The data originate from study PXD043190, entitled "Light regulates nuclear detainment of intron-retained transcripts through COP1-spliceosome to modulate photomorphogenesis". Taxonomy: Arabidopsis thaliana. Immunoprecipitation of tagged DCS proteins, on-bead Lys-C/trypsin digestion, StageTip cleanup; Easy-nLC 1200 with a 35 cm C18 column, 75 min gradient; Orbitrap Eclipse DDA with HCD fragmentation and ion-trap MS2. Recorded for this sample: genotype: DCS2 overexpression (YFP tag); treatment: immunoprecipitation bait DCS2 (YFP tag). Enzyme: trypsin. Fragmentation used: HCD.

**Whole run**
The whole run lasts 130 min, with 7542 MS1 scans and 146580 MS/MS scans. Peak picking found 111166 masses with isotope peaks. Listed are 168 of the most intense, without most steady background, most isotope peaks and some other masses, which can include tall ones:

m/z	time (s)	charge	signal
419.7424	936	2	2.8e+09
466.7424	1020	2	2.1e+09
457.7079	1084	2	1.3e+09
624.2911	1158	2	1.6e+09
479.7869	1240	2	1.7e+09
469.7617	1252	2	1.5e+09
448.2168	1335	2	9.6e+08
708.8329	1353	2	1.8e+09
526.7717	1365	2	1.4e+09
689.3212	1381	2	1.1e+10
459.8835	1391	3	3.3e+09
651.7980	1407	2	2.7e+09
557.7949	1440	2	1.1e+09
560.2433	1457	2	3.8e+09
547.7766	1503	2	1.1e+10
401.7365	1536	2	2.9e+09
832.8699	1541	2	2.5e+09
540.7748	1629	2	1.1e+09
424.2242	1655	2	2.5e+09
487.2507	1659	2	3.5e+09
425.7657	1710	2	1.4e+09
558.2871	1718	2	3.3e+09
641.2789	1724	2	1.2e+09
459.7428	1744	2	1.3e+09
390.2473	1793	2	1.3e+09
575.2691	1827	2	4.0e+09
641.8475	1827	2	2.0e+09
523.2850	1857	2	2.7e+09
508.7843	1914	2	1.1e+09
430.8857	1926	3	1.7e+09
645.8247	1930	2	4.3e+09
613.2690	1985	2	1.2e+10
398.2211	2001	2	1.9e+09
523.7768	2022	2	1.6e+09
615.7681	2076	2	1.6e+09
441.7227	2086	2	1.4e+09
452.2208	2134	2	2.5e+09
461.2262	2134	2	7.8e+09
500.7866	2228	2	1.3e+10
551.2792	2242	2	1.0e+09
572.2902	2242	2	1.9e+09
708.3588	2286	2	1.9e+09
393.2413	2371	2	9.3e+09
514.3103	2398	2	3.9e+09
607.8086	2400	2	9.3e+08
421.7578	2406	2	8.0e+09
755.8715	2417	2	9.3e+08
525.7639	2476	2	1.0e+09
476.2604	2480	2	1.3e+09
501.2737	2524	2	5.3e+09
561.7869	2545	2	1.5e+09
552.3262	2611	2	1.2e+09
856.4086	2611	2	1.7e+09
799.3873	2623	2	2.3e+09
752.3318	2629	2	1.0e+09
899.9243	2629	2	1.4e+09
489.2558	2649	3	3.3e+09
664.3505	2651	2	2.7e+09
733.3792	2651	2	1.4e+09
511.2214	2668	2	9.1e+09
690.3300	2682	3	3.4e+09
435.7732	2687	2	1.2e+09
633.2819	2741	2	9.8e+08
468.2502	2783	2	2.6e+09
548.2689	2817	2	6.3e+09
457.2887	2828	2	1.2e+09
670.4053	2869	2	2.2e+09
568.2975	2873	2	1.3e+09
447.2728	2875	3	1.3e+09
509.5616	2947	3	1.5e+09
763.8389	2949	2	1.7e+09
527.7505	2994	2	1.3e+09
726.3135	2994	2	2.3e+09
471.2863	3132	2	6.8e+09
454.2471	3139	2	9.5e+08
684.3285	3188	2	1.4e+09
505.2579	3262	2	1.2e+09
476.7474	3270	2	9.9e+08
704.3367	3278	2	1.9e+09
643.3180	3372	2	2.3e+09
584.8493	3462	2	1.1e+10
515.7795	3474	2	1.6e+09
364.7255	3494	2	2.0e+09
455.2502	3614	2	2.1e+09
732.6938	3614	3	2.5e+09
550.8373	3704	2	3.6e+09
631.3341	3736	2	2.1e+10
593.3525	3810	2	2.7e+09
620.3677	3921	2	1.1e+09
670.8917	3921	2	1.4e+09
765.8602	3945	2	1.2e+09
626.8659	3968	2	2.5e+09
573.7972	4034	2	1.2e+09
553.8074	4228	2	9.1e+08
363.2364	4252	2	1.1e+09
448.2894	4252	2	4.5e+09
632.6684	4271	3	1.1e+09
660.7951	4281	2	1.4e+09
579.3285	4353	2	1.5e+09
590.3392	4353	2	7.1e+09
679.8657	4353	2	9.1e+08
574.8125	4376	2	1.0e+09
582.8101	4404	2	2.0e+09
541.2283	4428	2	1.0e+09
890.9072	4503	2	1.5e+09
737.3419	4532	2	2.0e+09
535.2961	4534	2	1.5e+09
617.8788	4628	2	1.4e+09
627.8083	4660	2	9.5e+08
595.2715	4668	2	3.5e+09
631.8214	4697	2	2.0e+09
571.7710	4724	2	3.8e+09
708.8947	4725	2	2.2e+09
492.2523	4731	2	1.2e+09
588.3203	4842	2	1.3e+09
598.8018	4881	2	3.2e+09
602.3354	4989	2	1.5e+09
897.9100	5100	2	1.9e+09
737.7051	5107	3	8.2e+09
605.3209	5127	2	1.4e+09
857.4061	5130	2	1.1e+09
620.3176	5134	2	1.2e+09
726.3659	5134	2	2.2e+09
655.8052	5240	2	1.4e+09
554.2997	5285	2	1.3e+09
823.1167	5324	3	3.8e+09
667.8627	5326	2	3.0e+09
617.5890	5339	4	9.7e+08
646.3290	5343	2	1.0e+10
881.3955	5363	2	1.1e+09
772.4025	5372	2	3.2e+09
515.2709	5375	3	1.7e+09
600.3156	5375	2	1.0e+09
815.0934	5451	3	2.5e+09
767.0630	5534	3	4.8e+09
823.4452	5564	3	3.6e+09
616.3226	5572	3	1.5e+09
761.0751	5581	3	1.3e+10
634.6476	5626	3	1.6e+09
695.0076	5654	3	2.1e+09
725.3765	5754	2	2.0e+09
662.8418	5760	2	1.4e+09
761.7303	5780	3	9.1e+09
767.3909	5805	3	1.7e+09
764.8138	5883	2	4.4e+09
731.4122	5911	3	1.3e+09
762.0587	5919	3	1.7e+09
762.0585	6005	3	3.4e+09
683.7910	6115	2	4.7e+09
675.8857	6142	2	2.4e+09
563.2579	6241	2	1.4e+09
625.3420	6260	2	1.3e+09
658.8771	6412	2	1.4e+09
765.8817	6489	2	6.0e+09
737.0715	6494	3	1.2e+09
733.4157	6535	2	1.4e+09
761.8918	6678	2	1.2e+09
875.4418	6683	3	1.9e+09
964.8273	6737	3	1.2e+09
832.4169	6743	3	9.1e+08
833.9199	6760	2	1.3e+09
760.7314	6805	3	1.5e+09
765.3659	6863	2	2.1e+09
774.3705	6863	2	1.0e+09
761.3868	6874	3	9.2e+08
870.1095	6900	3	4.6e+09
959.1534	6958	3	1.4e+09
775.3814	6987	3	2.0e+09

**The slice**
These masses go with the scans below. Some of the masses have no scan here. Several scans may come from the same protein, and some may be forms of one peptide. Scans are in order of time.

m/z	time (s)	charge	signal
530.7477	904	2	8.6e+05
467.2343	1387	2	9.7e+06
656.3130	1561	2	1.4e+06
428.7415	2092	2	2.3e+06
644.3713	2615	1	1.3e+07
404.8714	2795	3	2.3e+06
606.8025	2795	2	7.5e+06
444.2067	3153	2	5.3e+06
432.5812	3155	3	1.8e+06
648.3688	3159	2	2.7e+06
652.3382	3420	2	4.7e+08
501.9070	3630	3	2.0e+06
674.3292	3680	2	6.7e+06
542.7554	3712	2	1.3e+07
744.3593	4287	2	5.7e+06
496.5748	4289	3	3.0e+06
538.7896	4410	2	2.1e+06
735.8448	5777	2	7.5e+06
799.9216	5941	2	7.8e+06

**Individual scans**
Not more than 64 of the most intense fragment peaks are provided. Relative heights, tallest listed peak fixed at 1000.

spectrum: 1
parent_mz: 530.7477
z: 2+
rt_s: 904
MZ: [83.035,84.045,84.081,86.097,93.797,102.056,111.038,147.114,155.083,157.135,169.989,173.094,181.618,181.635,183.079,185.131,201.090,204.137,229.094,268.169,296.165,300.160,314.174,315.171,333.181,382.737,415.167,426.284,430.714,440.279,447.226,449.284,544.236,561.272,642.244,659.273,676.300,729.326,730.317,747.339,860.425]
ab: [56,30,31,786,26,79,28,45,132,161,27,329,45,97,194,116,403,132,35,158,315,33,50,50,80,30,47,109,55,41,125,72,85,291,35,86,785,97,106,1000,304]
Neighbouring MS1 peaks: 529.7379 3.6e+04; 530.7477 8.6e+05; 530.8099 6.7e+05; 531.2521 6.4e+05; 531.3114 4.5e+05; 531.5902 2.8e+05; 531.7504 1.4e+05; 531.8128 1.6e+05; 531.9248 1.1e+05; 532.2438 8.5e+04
Peptide call: EALADNNEGK [high]
Source protein: GrpE protein homolog (EMB1241, Q9XQC7)
Labelled peaks:
84.05: imm(E-H2O)
84.08: imm(K-NH3)
86.10: imm(L/I)
102.06: a1
147.11: y1
157.14: int AL-CO
173.09: a2
183.08: b2-H2O
185.13: int AL
201.09: b2
204.14: y2
229.09: int NN
296.17: b3-H2O
300.16: int LAD
314.17: b3
315.17: y3-H2O
333.18: y3
430.71: y8++
447.23: y4
561.27: y5
659.27: y6-NH3
676.30: y6
729.33: y7-H2O
730.32: y7-NH3
747.34: y7
860.43: y8

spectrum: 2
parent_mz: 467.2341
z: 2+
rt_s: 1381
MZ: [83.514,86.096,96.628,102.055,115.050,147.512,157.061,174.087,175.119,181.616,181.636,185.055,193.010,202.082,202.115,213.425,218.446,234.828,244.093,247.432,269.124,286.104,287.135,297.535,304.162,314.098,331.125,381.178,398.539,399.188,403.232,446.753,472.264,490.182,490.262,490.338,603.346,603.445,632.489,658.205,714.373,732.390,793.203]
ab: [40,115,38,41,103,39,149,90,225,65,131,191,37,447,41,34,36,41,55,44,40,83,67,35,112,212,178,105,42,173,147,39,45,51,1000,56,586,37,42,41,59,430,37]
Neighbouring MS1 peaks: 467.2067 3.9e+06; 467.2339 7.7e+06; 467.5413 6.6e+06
Peptide call: SNELSVER [high]
Source protein: GrpE protein homolog (EMB1241, Q9XQC7)
Labelled peaks:
86.10: imm(L/I)
102.06: imm(E)
174.09: a2
175.12: y1
185.06: b2-NH3
202.08: b2
244.09: int NE
287.14: y2-NH3
304.16: y2
314.10: b3-NH3
331.13: b3
403.23: y3
490.26: y4
603.35: y5
714.37: y6-H2O
732.39: y6

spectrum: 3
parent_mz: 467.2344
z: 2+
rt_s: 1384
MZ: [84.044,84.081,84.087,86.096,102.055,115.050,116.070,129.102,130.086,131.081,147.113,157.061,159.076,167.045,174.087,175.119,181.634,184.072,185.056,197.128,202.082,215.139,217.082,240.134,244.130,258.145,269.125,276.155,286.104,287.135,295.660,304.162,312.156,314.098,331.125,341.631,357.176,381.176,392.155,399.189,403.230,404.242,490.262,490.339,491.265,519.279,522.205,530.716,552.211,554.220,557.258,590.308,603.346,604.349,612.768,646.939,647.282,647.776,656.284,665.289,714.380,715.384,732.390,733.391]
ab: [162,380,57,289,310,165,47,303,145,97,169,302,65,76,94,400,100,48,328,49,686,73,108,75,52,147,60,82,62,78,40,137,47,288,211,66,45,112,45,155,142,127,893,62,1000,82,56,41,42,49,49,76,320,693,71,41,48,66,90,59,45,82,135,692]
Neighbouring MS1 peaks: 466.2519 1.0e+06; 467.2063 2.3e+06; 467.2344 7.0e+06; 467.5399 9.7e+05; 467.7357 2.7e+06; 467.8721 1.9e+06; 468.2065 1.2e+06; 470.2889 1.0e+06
The same precursor as scan 2 and at about the same time. Shared peaks include scan 2's b2, b3, y1, y2, y3, y4, y5 and y6.
Peptide call: SNELSVER [high]
Source protein: GrpE protein homolog (EMB1241, Q9XQC7)
Labelled peaks:
84.04: imm(E-H2O)
86.10: imm(L/I)
102.06: imm(E)
174.09: a2
175.12: y1
184.07: b2-H2O
185.06: b2-NH3
202.08: b2
287.14: y2-NH3
304.16: y2
314.10: b3-NH3
331.13: b3
357.18: int NEL
403.23: y3
490.26: y4
603.35: y5
714.38: y6-H2O
732.39: y6

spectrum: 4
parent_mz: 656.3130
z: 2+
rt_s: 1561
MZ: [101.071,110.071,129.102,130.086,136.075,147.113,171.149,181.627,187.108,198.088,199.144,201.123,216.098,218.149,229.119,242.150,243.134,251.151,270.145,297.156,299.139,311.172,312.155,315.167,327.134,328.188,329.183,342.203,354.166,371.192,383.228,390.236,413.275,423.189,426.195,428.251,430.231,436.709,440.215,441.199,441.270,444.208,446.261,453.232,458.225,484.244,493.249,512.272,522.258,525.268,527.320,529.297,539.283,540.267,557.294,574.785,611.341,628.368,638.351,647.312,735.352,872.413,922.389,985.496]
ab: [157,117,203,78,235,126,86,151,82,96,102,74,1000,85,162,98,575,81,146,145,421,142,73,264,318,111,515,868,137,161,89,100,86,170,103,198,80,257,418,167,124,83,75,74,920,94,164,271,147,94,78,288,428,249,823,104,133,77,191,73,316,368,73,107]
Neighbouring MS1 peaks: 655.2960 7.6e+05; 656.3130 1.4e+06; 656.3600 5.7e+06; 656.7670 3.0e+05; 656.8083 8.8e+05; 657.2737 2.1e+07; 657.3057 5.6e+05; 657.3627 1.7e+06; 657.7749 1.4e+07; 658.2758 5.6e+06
Peptide call: YYIHTEDTAAK [high]
Source protein: Alkaline ceramidase (ACER, Q94IB9)
Labelled peaks:
110.07: imm(H)
129.10: y1-H2O
130.09: y1-NH3
136.08: imm(Y)
147.11: y1
201.12: y2-NH3
218.15: y2
299.14: a2
327.13: b2
390.24: y4
436.71: y8++
440.22: b3
484.24: y9-H2O++
493.25: y9++
574.79: y10++
647.31: p-H2O++
735.35: y7
872.41: y8
922.39: b7
985.50: y9

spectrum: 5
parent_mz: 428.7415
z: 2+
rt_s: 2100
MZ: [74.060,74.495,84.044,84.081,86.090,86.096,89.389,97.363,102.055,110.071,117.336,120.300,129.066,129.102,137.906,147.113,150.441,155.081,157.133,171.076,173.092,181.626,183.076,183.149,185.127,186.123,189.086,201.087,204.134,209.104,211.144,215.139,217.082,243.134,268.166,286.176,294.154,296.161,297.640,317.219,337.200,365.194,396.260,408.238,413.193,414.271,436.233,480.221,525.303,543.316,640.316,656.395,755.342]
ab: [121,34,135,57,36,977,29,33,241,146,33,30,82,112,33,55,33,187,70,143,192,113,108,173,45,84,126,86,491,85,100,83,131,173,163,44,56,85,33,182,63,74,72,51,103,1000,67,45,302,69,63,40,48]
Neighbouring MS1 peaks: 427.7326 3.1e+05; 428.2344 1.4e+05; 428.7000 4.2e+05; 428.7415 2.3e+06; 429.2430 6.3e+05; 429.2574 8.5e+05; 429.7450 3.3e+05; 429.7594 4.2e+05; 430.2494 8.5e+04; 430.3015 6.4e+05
Peptide call: EALEPLGK [high]
Source protein: Aromatic aminotransferase ISS1 (ISS1, Q9C969)
Labelled peaks:
84.04: imm(E-H2O)
84.08: imm(K-NH3)
86.10: imm(L/I)
102.06: a1
129.10: y1-H2O
147.11: y1
157.13: int AL-CO
173.09: a2
183.08: b2-H2O
183.15: int PL-CO
185.13: int AL
186.12: y2-H2O
201.09: b2
204.13: y2
211.14: int PL
215.14: int LE-CO
243.13: int LE
268.17: int PLG
286.18: a3
296.16: b3-H2O
317.22: y3
396.26: y4-H2O
414.27: y4
525.30: y5-H2O
543.32: y5
656.40: y6

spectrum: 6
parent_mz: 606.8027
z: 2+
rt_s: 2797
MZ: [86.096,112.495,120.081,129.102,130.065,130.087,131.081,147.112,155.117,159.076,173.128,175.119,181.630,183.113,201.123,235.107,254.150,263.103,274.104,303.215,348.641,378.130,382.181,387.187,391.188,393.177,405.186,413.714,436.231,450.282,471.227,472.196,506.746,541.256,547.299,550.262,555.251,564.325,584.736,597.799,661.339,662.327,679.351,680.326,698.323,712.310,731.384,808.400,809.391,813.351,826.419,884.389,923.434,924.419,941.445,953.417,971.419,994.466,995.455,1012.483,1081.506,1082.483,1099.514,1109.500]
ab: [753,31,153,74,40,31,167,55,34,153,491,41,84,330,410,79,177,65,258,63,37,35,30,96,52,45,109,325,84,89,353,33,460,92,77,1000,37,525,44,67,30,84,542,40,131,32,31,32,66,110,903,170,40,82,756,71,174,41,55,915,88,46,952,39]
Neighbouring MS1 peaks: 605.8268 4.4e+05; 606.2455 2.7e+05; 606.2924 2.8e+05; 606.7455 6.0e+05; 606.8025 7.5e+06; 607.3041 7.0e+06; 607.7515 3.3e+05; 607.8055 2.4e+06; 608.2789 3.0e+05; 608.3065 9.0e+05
Peptide call: ISADFDNFRK [high]
Source protein: GrpE protein homolog (EMB1241, Q9XQC7)
Labelled peaks:
86.10: imm(L/I)
120.08: imm(F)
129.10: y1-H2O
130.09: y1-NH3
131.08: int SA-CO
147.11: y1
159.08: int SA
173.13: a2
183.11: b2-H2O
201.12: b2
235.11: int DF-CO
254.15: b3-H2O
263.10: int DF
274.10: int SAD
303.22: y2
378.13: int DFD
387.19: b4
413.71: y6++
450.28: y3
471.23: y7++
506.75: y8++
541.26: y9-H2O++
547.30: y4-NH3
550.26: y9++
564.33: y4
597.80: p-H2O++
661.34: y5-H2O
662.33: y5-NH3
679.35: y5
809.39: y6-NH3
826.42: y6
923.43: y7-H2O
924.42: y7-NH3
941.45: y7
994.47: y8-H2O
995.46: y8-NH3
1012.48: y8
1081.51: y9-H2O
1082.48: y9-NH3
1099.51: y9

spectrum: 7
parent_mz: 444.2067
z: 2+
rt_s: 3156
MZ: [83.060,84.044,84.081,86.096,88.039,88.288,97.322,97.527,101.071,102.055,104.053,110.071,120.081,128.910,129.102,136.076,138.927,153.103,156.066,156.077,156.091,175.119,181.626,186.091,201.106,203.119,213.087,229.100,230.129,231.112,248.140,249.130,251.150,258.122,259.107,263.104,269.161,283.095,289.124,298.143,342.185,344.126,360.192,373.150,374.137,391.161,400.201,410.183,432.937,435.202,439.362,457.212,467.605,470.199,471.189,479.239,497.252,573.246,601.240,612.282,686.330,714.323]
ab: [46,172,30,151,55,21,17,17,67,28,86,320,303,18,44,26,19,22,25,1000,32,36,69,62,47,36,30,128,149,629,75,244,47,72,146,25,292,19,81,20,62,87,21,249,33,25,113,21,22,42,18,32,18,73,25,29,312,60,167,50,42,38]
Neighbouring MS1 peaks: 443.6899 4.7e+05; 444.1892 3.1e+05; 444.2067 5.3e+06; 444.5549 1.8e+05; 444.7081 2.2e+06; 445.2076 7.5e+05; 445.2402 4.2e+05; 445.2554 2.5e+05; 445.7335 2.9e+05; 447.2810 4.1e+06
Peptide call: QFDPMLH [high]
Source protein: GrpE protein homolog (EMB1241, Q9XQC7)
Labelled peaks:
84.04: imm(Q-NH3)
86.10: imm(L/I)
88.04: imm(D)
101.07: a1
104.05: imm(M)
110.07: imm(H)
120.08: imm(F)
156.08: y1
201.11: int PM-CO
213.09: int DP
229.10: int PM
248.14: a2
249.13: y4++
251.15: y2-H2O
258.12: b2-H2O
259.11: b2-NH3
263.10: int FD
269.16: y2
342.19: int PML
344.13: int DPM
373.15: b3-H2O
374.14: b3-NH3
391.16: b3
400.20: y3
435.20: p-H2O++
457.21: int DPML
470.20: b4-H2O
471.19: b4-NH3
497.25: y4
601.24: b5-H2O
612.28: y5
714.32: b6-H2O

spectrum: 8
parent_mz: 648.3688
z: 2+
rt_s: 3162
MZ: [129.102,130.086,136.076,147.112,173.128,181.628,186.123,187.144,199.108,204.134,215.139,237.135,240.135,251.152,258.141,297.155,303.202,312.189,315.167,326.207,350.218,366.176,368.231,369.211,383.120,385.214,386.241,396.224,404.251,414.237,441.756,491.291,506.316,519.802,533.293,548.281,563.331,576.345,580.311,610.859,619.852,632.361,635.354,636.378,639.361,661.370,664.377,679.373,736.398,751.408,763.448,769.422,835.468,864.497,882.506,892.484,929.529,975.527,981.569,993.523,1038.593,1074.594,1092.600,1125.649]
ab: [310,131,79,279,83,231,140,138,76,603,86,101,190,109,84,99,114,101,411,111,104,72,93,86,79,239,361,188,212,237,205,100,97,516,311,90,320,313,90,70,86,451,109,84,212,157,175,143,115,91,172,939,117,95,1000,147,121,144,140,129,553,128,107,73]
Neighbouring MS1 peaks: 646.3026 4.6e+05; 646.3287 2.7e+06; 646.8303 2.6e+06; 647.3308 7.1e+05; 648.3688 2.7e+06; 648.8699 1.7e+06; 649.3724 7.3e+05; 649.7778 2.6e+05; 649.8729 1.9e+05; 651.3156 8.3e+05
Peptide call: GSLGVIHVETVGK [high]
Source protein: GrpE protein homolog (EMB1241, Q9XQC7)
Labelled peaks:
129.10: y1-H2O
130.09: y1-NH3
147.11: y1
186.12: y2-H2O
204.13: y2
237.14: int HV
240.14: b3-H2O
251.15: int IH
258.14: b3
297.16: b4-H2O
303.20: y3
315.17: b4
350.22: int VIH
366.18: int HVE
385.21: y7++
386.24: y4-H2O
396.22: b5-H2O
404.25: y4
414.24: b5
441.76: y8++
491.29: y9++
519.80: y10++
533.29: y5
576.35: y11++
610.86: y12-H2O++
619.85: y12++
632.36: y6
636.38: a7
639.36: p-H2O++
664.38: b7
751.41: y7-H2O
763.45: b8
769.42: y7
864.50: y8-H2O
882.51: y8
892.48: b9
975.53: b10-H2O
981.57: y9
993.52: b10
1038.59: y10
1074.59: b11-H2O
1092.60: b11

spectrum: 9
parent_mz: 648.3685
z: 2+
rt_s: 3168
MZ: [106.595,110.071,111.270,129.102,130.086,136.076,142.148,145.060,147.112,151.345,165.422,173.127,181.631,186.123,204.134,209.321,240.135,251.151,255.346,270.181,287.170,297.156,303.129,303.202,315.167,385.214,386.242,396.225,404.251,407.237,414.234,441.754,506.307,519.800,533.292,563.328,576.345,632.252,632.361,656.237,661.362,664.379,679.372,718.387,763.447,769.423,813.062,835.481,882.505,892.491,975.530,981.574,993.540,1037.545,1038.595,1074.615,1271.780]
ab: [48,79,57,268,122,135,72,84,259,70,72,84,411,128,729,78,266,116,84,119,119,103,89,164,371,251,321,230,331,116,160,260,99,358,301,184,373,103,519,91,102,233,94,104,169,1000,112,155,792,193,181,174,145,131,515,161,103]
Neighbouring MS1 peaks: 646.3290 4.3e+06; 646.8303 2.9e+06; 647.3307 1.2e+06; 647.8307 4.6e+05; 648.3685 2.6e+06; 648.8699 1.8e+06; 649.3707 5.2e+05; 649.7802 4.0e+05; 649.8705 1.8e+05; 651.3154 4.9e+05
Same precursor as scan 8 and at about the same time. The peaks in common include scan 8's y7, y7++, y8, y8++, y9, y10, y10++ and y11++.
Peptide call: GSLGVIHVETVGK [high]
Source protein: GrpE protein homolog (EMB1241, Q9XQC7)
Labelled peaks:
110.07: imm(H)
129.10: y1-H2O
130.09: y1-NH3
145.06: b2
147.11: y1
186.12: y2-H2O
204.13: y2
240.14: b3-H2O
251.15: int IH
270.18: int LGV
287.17: a4
297.16: b4-H2O
303.20: y3
315.17: b4
385.21: y7++
386.24: y4-H2O
396.23: b5-H2O
404.25: y4
414.23: b5
441.75: y8++
519.80: y10++
533.29: y5
576.35: y11++
632.36: y6
664.38: b7
763.45: b8
769.42: y7
882.51: y8
892.49: b9
975.53: b10-H2O
981.57: y9
993.54: b10
1038.60: y10

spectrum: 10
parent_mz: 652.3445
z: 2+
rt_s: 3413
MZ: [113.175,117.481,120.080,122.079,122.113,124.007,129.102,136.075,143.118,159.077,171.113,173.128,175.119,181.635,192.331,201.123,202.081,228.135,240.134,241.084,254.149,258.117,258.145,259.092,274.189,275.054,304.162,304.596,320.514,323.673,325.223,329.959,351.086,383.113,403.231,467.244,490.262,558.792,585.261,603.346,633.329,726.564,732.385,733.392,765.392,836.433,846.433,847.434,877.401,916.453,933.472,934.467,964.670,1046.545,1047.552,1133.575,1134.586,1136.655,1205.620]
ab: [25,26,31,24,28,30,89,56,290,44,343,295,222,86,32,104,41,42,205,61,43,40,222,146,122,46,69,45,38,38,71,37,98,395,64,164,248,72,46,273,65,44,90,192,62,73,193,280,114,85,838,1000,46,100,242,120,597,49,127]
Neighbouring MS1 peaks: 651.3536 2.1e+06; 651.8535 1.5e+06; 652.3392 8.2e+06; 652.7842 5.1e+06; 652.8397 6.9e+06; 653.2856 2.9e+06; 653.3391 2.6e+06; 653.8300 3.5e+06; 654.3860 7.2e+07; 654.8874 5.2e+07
Relative to scan 3, this peptide measures about 370.22 Da heavier. Shared peaks include scan 3's y1, y2, y3, y4, y5 and y6.
Peptide call: VASLSNELSVER [high]
Source protein: GrpE protein homolog (EMB1241, Q9XQC7)
Labelled peaks:
143.12: a2
159.08: int AS
171.11: b2
173.13: int SL-CO
175.12: y1
201.12: int SL
202.08: int SN
240.13: b3-H2O
258.15: b3
304.16: y2
403.23: y3
467.24: y8++
490.26: y4
603.35: y5
732.39: y6
846.43: y7
916.45: y8-NH3
933.47: y8
1046.55: y9
1133.58: y10

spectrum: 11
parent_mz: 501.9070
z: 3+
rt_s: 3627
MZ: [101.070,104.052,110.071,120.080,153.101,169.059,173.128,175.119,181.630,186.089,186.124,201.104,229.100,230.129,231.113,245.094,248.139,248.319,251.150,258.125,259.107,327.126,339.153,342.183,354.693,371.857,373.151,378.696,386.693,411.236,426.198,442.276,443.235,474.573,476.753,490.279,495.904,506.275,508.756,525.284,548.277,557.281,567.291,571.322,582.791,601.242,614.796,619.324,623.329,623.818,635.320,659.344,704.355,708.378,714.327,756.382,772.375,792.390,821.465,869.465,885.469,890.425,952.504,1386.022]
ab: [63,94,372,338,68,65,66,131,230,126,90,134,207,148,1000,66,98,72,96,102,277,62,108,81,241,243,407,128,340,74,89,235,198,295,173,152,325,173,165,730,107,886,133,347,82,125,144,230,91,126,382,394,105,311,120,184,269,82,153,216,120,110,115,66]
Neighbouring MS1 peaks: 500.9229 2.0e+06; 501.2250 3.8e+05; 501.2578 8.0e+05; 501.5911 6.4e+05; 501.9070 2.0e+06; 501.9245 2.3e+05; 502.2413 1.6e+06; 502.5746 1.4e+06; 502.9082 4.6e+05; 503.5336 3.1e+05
Against scan 7, the neutral mass is about 616.30 Da heavier. Shifted by that mass, divided by the ion's charge: scan 7's y1 to 772.38 (y6 here), y2 to 885.47 (y7 here), y4++ to 557.28 (y9++ here).
Peptide call: QFDPMLHEAIM(+15.99)R [high]
Source protein: GrpE protein homolog (EMB1241, Q9XQC7)
Labelled peaks:
101.07: a1
104.05: imm(M)
110.07: imm(H)
120.08: imm(F)
175.12: y1
201.10: int PM-CO
229.10: int PM
248.14: a2
251.15: int LH
258.13: b2-H2O
259.11: b2-NH3
342.18: int PML
354.69: y6-CH4SO++
371.86: y9+++
373.15: b3-H2O
386.69: y6++
411.24: y7-CH4SO++
426.20: b7-H2O++
442.28: y4-CH4SO
443.24: y7++
476.75: y8-CH4SO++
495.90: p-H2O+++
506.28: y4
508.76: y8++
525.28: y9-CH4SO++
548.28: y9-H2O++
557.28: y9++
571.32: y5-CH4SO
601.24: b5-H2O
614.80: y10++
635.32: y5
708.38: y6-CH4SO
714.33: b6-H2O
772.38: y6
821.47: y7-CH4SO
885.47: y7
952.50: y8-CH4SO

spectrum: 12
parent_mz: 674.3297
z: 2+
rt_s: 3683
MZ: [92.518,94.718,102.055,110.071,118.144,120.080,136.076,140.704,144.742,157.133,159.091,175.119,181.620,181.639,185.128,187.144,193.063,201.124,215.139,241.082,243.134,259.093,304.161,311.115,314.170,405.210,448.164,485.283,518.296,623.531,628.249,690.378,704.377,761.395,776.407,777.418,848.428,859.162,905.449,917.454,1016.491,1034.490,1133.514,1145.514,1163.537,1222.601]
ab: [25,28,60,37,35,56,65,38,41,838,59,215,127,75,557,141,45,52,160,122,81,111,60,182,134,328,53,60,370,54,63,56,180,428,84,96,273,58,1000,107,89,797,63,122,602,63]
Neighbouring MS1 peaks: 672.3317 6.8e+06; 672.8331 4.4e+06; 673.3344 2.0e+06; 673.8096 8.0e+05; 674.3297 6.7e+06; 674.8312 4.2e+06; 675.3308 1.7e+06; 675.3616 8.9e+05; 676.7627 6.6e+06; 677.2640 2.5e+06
Peptide call: ALEEGSGWITER [high]
Source protein: Aromatic aminotransferase ISS1 (ISS1, Q9C969)
Labelled peaks:
102.06: imm(E)
157.13: a2
159.09: imm(W)
175.12: y1
185.13: b2
187.14: int IT-CO
215.14: int IT
241.08: int EE-H2O
243.13: int LE
259.09: int EE
304.16: y2
314.17: b3
405.21: y3
518.30: y4
704.38: y5
761.40: y6
848.43: y7
905.45: y8
1016.49: y9-H2O
1034.49: y9
1145.51: y10-H2O
1163.54: y10

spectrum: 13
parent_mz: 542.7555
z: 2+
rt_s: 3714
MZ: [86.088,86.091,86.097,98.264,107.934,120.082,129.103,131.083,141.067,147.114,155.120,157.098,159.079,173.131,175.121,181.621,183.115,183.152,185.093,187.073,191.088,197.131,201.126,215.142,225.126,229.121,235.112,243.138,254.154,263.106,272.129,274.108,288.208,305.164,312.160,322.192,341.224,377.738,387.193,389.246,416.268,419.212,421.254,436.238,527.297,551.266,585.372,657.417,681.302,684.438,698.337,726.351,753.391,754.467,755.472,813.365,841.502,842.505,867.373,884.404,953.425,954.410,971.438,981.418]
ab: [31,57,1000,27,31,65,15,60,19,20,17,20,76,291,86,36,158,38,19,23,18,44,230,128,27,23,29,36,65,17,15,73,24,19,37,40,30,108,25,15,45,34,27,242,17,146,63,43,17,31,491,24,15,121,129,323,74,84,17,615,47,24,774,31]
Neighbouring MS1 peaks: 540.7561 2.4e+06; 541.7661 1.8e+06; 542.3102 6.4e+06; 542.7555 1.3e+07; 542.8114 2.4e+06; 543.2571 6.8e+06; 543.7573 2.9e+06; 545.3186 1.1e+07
Relative to scan 6, this peptide measures about 128.09 Da lighter. Recurring here: scan 6's b2 and b4. Moved by the same mass: scan 6's y2 to 175.12 (y1 here), y3 to 322.19 (y2 here), y4 to 436.24 (y3 here), y5 to 551.27 (y4 here), y6 to 698.34 (y5 here).
Peptide call: ISADFDNFR [high]
Source protein: GrpE protein homolog (EMB1241, Q9XQC7)
Labelled peaks:
86.10: imm(L/I)
120.08: imm(F)
131.08: int SA-CO
141.07: int SA-H2O
159.08: int SA
173.13: a2
175.12: y1
183.12: b2-H2O
187.07: int AD
201.13: b2
235.11: int DF-CO
254.15: b3-H2O
263.11: int DF
274.11: int SAD
305.16: y2-NH3
322.19: y2
387.19: b4
419.21: y3-NH3
436.24: y3
551.27: y4
698.34: y5
813.37: y6
867.37: y7-NH3
884.40: y7
953.43: y8-H2O
954.41: y8-NH3
971.44: y8
Likely also present: ELSPLQQLR (2+, m/z 542.31): b2 243.14, y2 288.21, y3 416.27, y5 657.42, y6 754.47, y7 841.50

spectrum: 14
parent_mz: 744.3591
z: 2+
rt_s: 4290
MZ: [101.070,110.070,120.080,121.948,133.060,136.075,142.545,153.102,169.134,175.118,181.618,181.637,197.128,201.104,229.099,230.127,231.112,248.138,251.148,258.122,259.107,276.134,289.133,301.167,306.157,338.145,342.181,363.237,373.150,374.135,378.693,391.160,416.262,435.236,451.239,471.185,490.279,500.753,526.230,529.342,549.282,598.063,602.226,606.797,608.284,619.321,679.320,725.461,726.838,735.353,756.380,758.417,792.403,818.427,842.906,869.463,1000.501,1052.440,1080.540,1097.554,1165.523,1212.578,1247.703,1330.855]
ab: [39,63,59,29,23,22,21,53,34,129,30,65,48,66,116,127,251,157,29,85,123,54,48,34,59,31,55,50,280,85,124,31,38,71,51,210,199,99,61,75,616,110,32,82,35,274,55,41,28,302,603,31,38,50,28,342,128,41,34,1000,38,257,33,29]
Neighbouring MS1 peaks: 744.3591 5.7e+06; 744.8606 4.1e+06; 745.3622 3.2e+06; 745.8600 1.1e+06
Against scan 11, the neutral mass is about 16.00 Da lighter. Shared peaks include scan 11's y1. Moved by the same mass, divided by the ion's charge: scan 11's y4 to 490.28, y5 to 619.32, y6 to 756.38, y6++ to 378.69, y7 to 869.46.
Peptide call: QFDPMLHEAIMR [high]
Source protein: GrpE protein homolog (EMB1241, Q9XQC7)
Labelled peaks:
101.07: a1
110.07: imm(H)
120.08: imm(F)
175.12: y1
201.10: int PM-CO
229.10: int PM
248.14: a2
251.15: int LH
258.12: b2-H2O
259.11: b2-NH3
276.13: b2
289.13: y2-NH3
306.16: y2
338.15: int HEA
342.18: int PML
373.15: b3-H2O
374.14: b3-NH3
378.69: y6++
391.16: b3
435.24: y7++
471.19: b4-NH3
490.28: y4
500.75: y8++
526.23: b9-H2O++
549.28: y9++
602.23: b5-NH3
606.80: y10++
608.28: int PMLHE
619.32: y5
679.32: int PMLHEA
735.35: p-H2O++
756.38: y6
869.46: y7
1000.50: y8
1052.44: b9-NH3
1080.54: y9-NH3
1097.55: y9
1165.52: b10-NH3
1212.58: y10

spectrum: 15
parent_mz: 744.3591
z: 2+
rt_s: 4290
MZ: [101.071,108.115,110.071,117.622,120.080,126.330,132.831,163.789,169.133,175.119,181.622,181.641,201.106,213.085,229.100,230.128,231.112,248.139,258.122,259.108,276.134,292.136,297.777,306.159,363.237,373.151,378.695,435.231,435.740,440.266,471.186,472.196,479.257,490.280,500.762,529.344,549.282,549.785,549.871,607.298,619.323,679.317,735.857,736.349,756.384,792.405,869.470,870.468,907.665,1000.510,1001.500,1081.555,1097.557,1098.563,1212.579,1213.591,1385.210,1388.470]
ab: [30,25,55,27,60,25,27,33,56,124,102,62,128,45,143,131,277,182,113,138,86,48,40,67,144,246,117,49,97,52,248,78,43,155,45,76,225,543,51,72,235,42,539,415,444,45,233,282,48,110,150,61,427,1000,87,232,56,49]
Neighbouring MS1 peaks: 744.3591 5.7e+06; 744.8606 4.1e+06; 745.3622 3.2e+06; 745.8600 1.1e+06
The same precursor as scan 14 and at about the same time. The peaks in common include that scan's y6++, y7, y7++, y8, y8++, y9, y9++ and y10.
Peptide call: QFDPMLHEAIMR [high]
Source protein: GrpE protein homolog (EMB1241, Q9XQC7)
Labelled peaks:
101.07: a1
110.07: imm(H)
120.08: imm(F)
175.12: y1
201.11: int PM-CO
213.09: int DP
229.10: int PM
248.14: a2
258.12: b2-H2O
259.11: b2-NH3
276.13: b2
306.16: y2
373.15: b3-H2O
378.70: y6++
435.23: y7++
471.19: b4-NH3
490.28: y4
500.76: y8++
549.28: y9++
619.32: y5
756.38: y6
869.47: y7
1000.51: y8
1097.56: y9
1212.58: y10

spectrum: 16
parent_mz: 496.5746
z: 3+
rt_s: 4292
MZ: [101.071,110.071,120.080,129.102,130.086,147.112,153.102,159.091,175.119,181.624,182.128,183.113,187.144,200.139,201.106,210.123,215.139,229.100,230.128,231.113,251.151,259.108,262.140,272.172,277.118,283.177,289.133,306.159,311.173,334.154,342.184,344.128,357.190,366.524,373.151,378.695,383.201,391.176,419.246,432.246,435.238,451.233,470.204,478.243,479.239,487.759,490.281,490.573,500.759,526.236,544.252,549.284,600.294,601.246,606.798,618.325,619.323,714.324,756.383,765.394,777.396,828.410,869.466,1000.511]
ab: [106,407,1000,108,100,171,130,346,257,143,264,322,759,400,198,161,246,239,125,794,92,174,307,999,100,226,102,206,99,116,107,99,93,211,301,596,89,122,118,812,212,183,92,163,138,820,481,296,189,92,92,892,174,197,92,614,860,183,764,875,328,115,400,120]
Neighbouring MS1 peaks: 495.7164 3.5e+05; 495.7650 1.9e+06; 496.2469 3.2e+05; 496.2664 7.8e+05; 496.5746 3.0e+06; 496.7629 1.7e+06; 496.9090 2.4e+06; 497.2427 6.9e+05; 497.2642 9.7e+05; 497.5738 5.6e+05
The same neutral mass as scan 14, in a different charge state and at about the same time. Shared peaks include scan 14's y6, y6++, y7, y7++, y8, y8++, y9++ and y10++.
Peptide call: QFDPMLHEAIMR [high]
Source protein: GrpE protein homolog (EMB1241, Q9XQC7)
Labelled peaks:
101.07: a1
110.07: imm(H)
120.08: imm(F)
175.12: y1
201.11: int PM-CO
210.12: y3++
229.10: int PM
251.15: int LH
259.11: b2-NH3
289.13: y2-NH3
306.16: y2
342.18: int PML
344.13: int DPM
366.52: y9+++
373.15: b3-H2O
378.70: y6++
419.25: y3
435.24: y7++
451.23: int LHEA
470.20: b4-H2O
490.28: y4
490.57: p-H2O+++
500.76: y8++
526.24: b9-H2O++
549.28: y9++
601.25: b5-H2O
606.80: y10++
619.32: y5
714.32: b6-H2O
756.38: y6
869.47: y7
1000.51: y8

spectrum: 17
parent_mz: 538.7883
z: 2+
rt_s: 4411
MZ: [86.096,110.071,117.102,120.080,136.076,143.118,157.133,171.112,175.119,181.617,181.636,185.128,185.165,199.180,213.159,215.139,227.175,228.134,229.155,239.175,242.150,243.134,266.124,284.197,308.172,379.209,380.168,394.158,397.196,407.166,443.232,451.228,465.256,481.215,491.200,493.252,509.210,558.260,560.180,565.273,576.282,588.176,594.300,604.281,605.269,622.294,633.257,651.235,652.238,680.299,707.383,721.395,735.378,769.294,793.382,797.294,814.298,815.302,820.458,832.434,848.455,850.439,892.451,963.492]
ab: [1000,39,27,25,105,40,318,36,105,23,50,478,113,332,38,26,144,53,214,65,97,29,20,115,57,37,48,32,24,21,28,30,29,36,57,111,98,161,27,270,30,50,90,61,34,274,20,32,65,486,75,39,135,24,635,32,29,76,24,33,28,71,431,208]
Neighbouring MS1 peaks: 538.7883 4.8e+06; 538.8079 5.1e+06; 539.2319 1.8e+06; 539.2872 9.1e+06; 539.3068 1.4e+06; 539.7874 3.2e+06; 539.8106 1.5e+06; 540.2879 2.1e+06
Peptide call: LAVLDNFER [high]
Source protein: GrpE protein homolog (EMB1241, Q9XQC7)
Labelled peaks:
86.10: imm(L/I)
120.08: imm(F)
143.12: int AV-CO
157.13: a2
171.11: int AV
175.12: y1
185.13: b2
185.17: int VL-CO
213.16: int VL
284.20: b3
397.20: y6++
451.23: y3
565.27: y4
680.30: y5
793.38: y6
892.45: y7
963.49: y8

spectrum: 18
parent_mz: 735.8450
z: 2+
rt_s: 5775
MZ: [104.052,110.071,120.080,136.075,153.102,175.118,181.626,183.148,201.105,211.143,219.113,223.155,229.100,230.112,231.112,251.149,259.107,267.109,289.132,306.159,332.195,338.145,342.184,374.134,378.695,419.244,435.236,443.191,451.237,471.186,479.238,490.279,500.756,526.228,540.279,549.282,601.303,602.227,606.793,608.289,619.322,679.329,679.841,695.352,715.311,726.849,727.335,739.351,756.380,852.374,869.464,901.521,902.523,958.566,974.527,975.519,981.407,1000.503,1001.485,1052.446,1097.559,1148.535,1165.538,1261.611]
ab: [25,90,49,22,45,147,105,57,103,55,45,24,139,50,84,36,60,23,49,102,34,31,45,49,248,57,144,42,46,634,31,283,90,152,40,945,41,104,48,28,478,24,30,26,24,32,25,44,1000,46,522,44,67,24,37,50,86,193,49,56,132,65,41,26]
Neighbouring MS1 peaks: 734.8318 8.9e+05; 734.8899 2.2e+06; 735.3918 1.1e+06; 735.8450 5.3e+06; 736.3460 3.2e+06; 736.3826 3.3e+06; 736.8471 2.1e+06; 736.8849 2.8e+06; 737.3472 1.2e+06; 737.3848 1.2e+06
Against scan 16, the neutral mass is about 17.03 Da lighter. Shared peaks include scan 16's y6, y6++, y7, y7++, y8, y8++, y9++ and y10++.
Peptide call: (-17.03)-QFDPMLHEAIMR [high]
Source protein: GrpE protein homolog (EMB1241, Q9XQC7)
Labelled peaks:
104.05: imm(M)
110.07: imm(H)
120.08: imm(F)
175.12: y1
201.11: int PM-CO
223.16: int LH-CO
229.10: int PM
231.11: a2
251.15: int LH
259.11: b2
267.11: int HE
289.13: y2-NH3
306.16: y2
338.15: int HEA
342.18: int PML
374.13: b3
378.70: y6++
419.24: y3
435.24: y7++
443.19: a4
471.19: b4
490.28: y4
500.76: y8++
540.28: y9-H2O++
549.28: y9++
602.23: b5
606.79: y10++
608.29: int PMLHE
619.32: y5
715.31: b6
727.34: p-NH3++
739.35: y6-NH3
756.38: y6
852.37: b7
869.46: y7
981.41: b8
1000.50: y8
1052.45: b9
1097.56: y9
1165.54: b10

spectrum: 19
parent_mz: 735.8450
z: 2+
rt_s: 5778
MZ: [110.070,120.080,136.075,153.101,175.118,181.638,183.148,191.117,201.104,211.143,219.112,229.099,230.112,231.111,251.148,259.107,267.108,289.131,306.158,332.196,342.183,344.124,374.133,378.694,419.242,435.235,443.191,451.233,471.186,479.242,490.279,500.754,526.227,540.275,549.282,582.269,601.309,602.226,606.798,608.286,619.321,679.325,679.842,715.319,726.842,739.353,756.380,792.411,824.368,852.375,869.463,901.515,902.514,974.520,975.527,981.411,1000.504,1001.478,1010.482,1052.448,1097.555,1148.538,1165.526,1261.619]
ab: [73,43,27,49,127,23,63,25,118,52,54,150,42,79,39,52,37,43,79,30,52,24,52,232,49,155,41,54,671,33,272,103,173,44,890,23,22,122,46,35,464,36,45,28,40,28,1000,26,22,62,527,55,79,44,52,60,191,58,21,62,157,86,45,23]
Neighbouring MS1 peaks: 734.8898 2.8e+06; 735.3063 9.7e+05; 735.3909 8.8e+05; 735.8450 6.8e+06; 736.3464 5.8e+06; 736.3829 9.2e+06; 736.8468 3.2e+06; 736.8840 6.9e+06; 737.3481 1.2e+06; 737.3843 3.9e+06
Same precursor as scan 18 and at about the same time. Recurring here: scan 18's y6++, y7, y7++, y8, y8++, y9, y9++ and y10++.
Peptide call: (-17.03)-QFDPMLHEAIMR [high]
Source protein: GrpE protein homolog (EMB1241, Q9XQC7)
Labelled peaks:
110.07: imm(H)
120.08: imm(F)
175.12: y1
201.10: int PM-CO
229.10: int PM
231.11: a2
251.15: int LH
259.11: b2
267.11: int HE
289.13: y2-NH3
306.16: y2
342.18: int PML
344.12: int DPM
374.13: b3
378.69: y6++
419.24: y3
435.24: y7++
443.19: a4
471.19: b4
479.24: int PMLH
490.28: y4
500.75: y8++
540.28: y9-H2O++
549.28: y9++
601.31: y5-H2O
602.23: b5
606.80: y10++
608.29: int PMLHE
619.32: y5
679.33: int PMLHEA
726.84: p-H2O++
739.35: y6-NH3
756.38: y6
824.37: a7
852.38: b7
869.46: y7
981.41: b8
1000.50: y8
1052.45: b9
1097.56: y9
1165.53: b10

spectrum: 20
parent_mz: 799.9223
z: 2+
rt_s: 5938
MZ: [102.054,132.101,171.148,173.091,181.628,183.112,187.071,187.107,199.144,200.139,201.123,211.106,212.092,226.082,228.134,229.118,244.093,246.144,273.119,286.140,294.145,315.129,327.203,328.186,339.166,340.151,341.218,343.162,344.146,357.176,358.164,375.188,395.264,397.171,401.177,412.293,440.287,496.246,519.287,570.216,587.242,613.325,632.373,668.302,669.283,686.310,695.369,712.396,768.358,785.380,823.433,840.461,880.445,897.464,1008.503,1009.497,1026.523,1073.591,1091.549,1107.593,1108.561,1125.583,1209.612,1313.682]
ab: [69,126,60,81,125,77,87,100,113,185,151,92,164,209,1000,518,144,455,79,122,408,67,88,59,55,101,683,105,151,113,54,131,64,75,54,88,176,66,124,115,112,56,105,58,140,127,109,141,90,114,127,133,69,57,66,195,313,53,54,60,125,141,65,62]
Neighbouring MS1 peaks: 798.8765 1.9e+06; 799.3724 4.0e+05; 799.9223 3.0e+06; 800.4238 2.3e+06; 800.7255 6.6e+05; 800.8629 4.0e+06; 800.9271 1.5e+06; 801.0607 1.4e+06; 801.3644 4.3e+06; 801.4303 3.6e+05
Peptide call: LNLVSNAQGEVVENL [high]
Source protein: GrpE protein homolog (EMB1241, Q9XQC7)
Labelled peaks:
102.05: imm(E)
132.10: y1
171.15: int VV-CO
187.07: int GE
187.11: int VS
199.14: int VV
200.14: a2
211.11: b2-NH3
226.08: int EN-H2O
228.13: b2
229.12: y2-NH3
244.09: int EN
246.14: y2
273.12: int SNA
286.14: int GEV
315.13: int QGE
327.20: int NLV
328.19: int EVV
341.22: b3
343.16: int VEN
357.18: y3-H2O
358.16: y3-NH3
375.19: y3
401.18: int SNAQ
412.29: a4
440.29: b4
695.37: b7-NH3
712.40: b7
823.43: b8-NH3
840.46: b8
880.45: b9-NH3
897.46: b9
1008.50: b10-H2O
1009.50: b10-NH3
1026.52: b10
1107.59: b11-H2O
1108.56: b11-NH3
1125.58: b11

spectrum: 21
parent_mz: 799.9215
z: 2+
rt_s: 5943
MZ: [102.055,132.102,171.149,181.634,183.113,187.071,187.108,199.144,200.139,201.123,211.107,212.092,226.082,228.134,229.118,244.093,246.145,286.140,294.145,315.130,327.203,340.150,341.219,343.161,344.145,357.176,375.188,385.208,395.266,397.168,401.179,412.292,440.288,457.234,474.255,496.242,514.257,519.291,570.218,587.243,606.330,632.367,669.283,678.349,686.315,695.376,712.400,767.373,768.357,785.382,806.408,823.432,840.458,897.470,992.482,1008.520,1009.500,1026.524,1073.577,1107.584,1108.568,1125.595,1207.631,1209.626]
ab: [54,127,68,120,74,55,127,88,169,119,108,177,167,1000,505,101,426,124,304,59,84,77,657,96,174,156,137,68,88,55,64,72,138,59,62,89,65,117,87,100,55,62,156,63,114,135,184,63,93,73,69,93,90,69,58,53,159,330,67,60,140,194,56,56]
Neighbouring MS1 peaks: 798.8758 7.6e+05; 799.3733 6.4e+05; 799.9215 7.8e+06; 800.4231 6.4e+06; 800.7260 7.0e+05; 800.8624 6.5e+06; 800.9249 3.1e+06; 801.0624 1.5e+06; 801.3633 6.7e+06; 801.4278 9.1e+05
The same precursor as scan 20 and at about the same time. Shared peaks include scan 20's b7, b8, b9, b10, b11, y1, y2 and y3.
Peptide call: LNLVSNAQGEVVENL [high]
Source protein: GrpE protein homolog (EMB1241, Q9XQC7)
Labelled peaks:
102.06: imm(E)
132.10: y1
171.15: int VV-CO
187.07: int GE
187.11: int VS
199.14: int VV
200.14: a2
211.11: b2-NH3
226.08: int EN-H2O
228.13: b2
229.12: y2-NH3
244.09: int EN
246.15: y2
286.14: int GEV
315.13: int QGE
327.20: int NLV
341.22: b3
343.16: int VEN
357.18: y3-H2O
375.19: y3
385.21: int GEVV
401.18: int SNAQ
412.29: a4
440.29: b4
457.23: y4-NH3
474.26: y4
695.38: b7-NH3
712.40: b7
823.43: b8-NH3
840.46: b8
897.47: b9
1008.52: b10-H2O
1009.50: b10-NH3
1026.52: b10
1107.58: b11-H2O
1108.57: b11-NH3
1125.60: b11
1207.63: b12-NH3

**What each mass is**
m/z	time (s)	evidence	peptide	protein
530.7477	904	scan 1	EALADNNEGK	GrpE protein homolog (Q9XQC7)
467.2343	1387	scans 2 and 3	SNELSVER	GrpE protein homolog (Q9XQC7)
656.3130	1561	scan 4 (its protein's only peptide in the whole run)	YYIHTEDTAAK	ACER (rests on one peptide)
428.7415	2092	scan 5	EALEPLGK	ISS1
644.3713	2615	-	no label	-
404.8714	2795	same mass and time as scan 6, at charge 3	ISADFDNFRK	GrpE protein homolog (Q9XQC7)
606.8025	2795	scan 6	ISADFDNFRK	GrpE protein homolog (Q9XQC7)
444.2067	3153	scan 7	QFDPMLH	GrpE protein homolog (Q9XQC7)
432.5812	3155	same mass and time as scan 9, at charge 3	GSLGVIHVETVGK	GrpE protein homolog (Q9XQC7)
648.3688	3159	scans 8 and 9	GSLGVIHVETVGK	GrpE protein homolog (Q9XQC7)
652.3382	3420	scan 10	VASLSNELSVER	GrpE protein homolog (Q9XQC7)
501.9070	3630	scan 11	QFDPMLHEAIM(+15.99)R	GrpE protein homolog (Q9XQC7)
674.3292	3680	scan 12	ALEEGSGWITER	ISS1
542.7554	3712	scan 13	ISADFDNFR	GrpE protein homolog (Q9XQC7)
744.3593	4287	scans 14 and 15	QFDPMLHEAIMR	GrpE protein homolog (Q9XQC7)
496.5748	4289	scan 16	QFDPMLHEAIMR	GrpE protein homolog (Q9XQC7)
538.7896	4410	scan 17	LAVLDNFER	GrpE protein homolog (Q9XQC7)
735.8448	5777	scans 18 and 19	(-17.03)-QFDPMLHEAIMR	GrpE protein homolog (Q9XQC7)
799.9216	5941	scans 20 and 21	LNLVSNAQGEVVENL	GrpE protein homolog (Q9XQC7)

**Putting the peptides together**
- Scans 1, 2, 3, 6, 7, 8, 9, 10, 11, 13, 14, 15, 16, 17, 18, 19, 20 and 21: 10 peptides of GrpE protein homolog (EMB1241, Q9XQC7). These scans cover residues 121-130, 152-163, 169-178, 185-208 and 239-263 of its 326 residues.
- Scans 5 and 12: 2 peptides of Aromatic aminotransferase ISS1 (ISS1, Q9C969). These scans cover residues 280-291 and 304-311 of its 394 residues.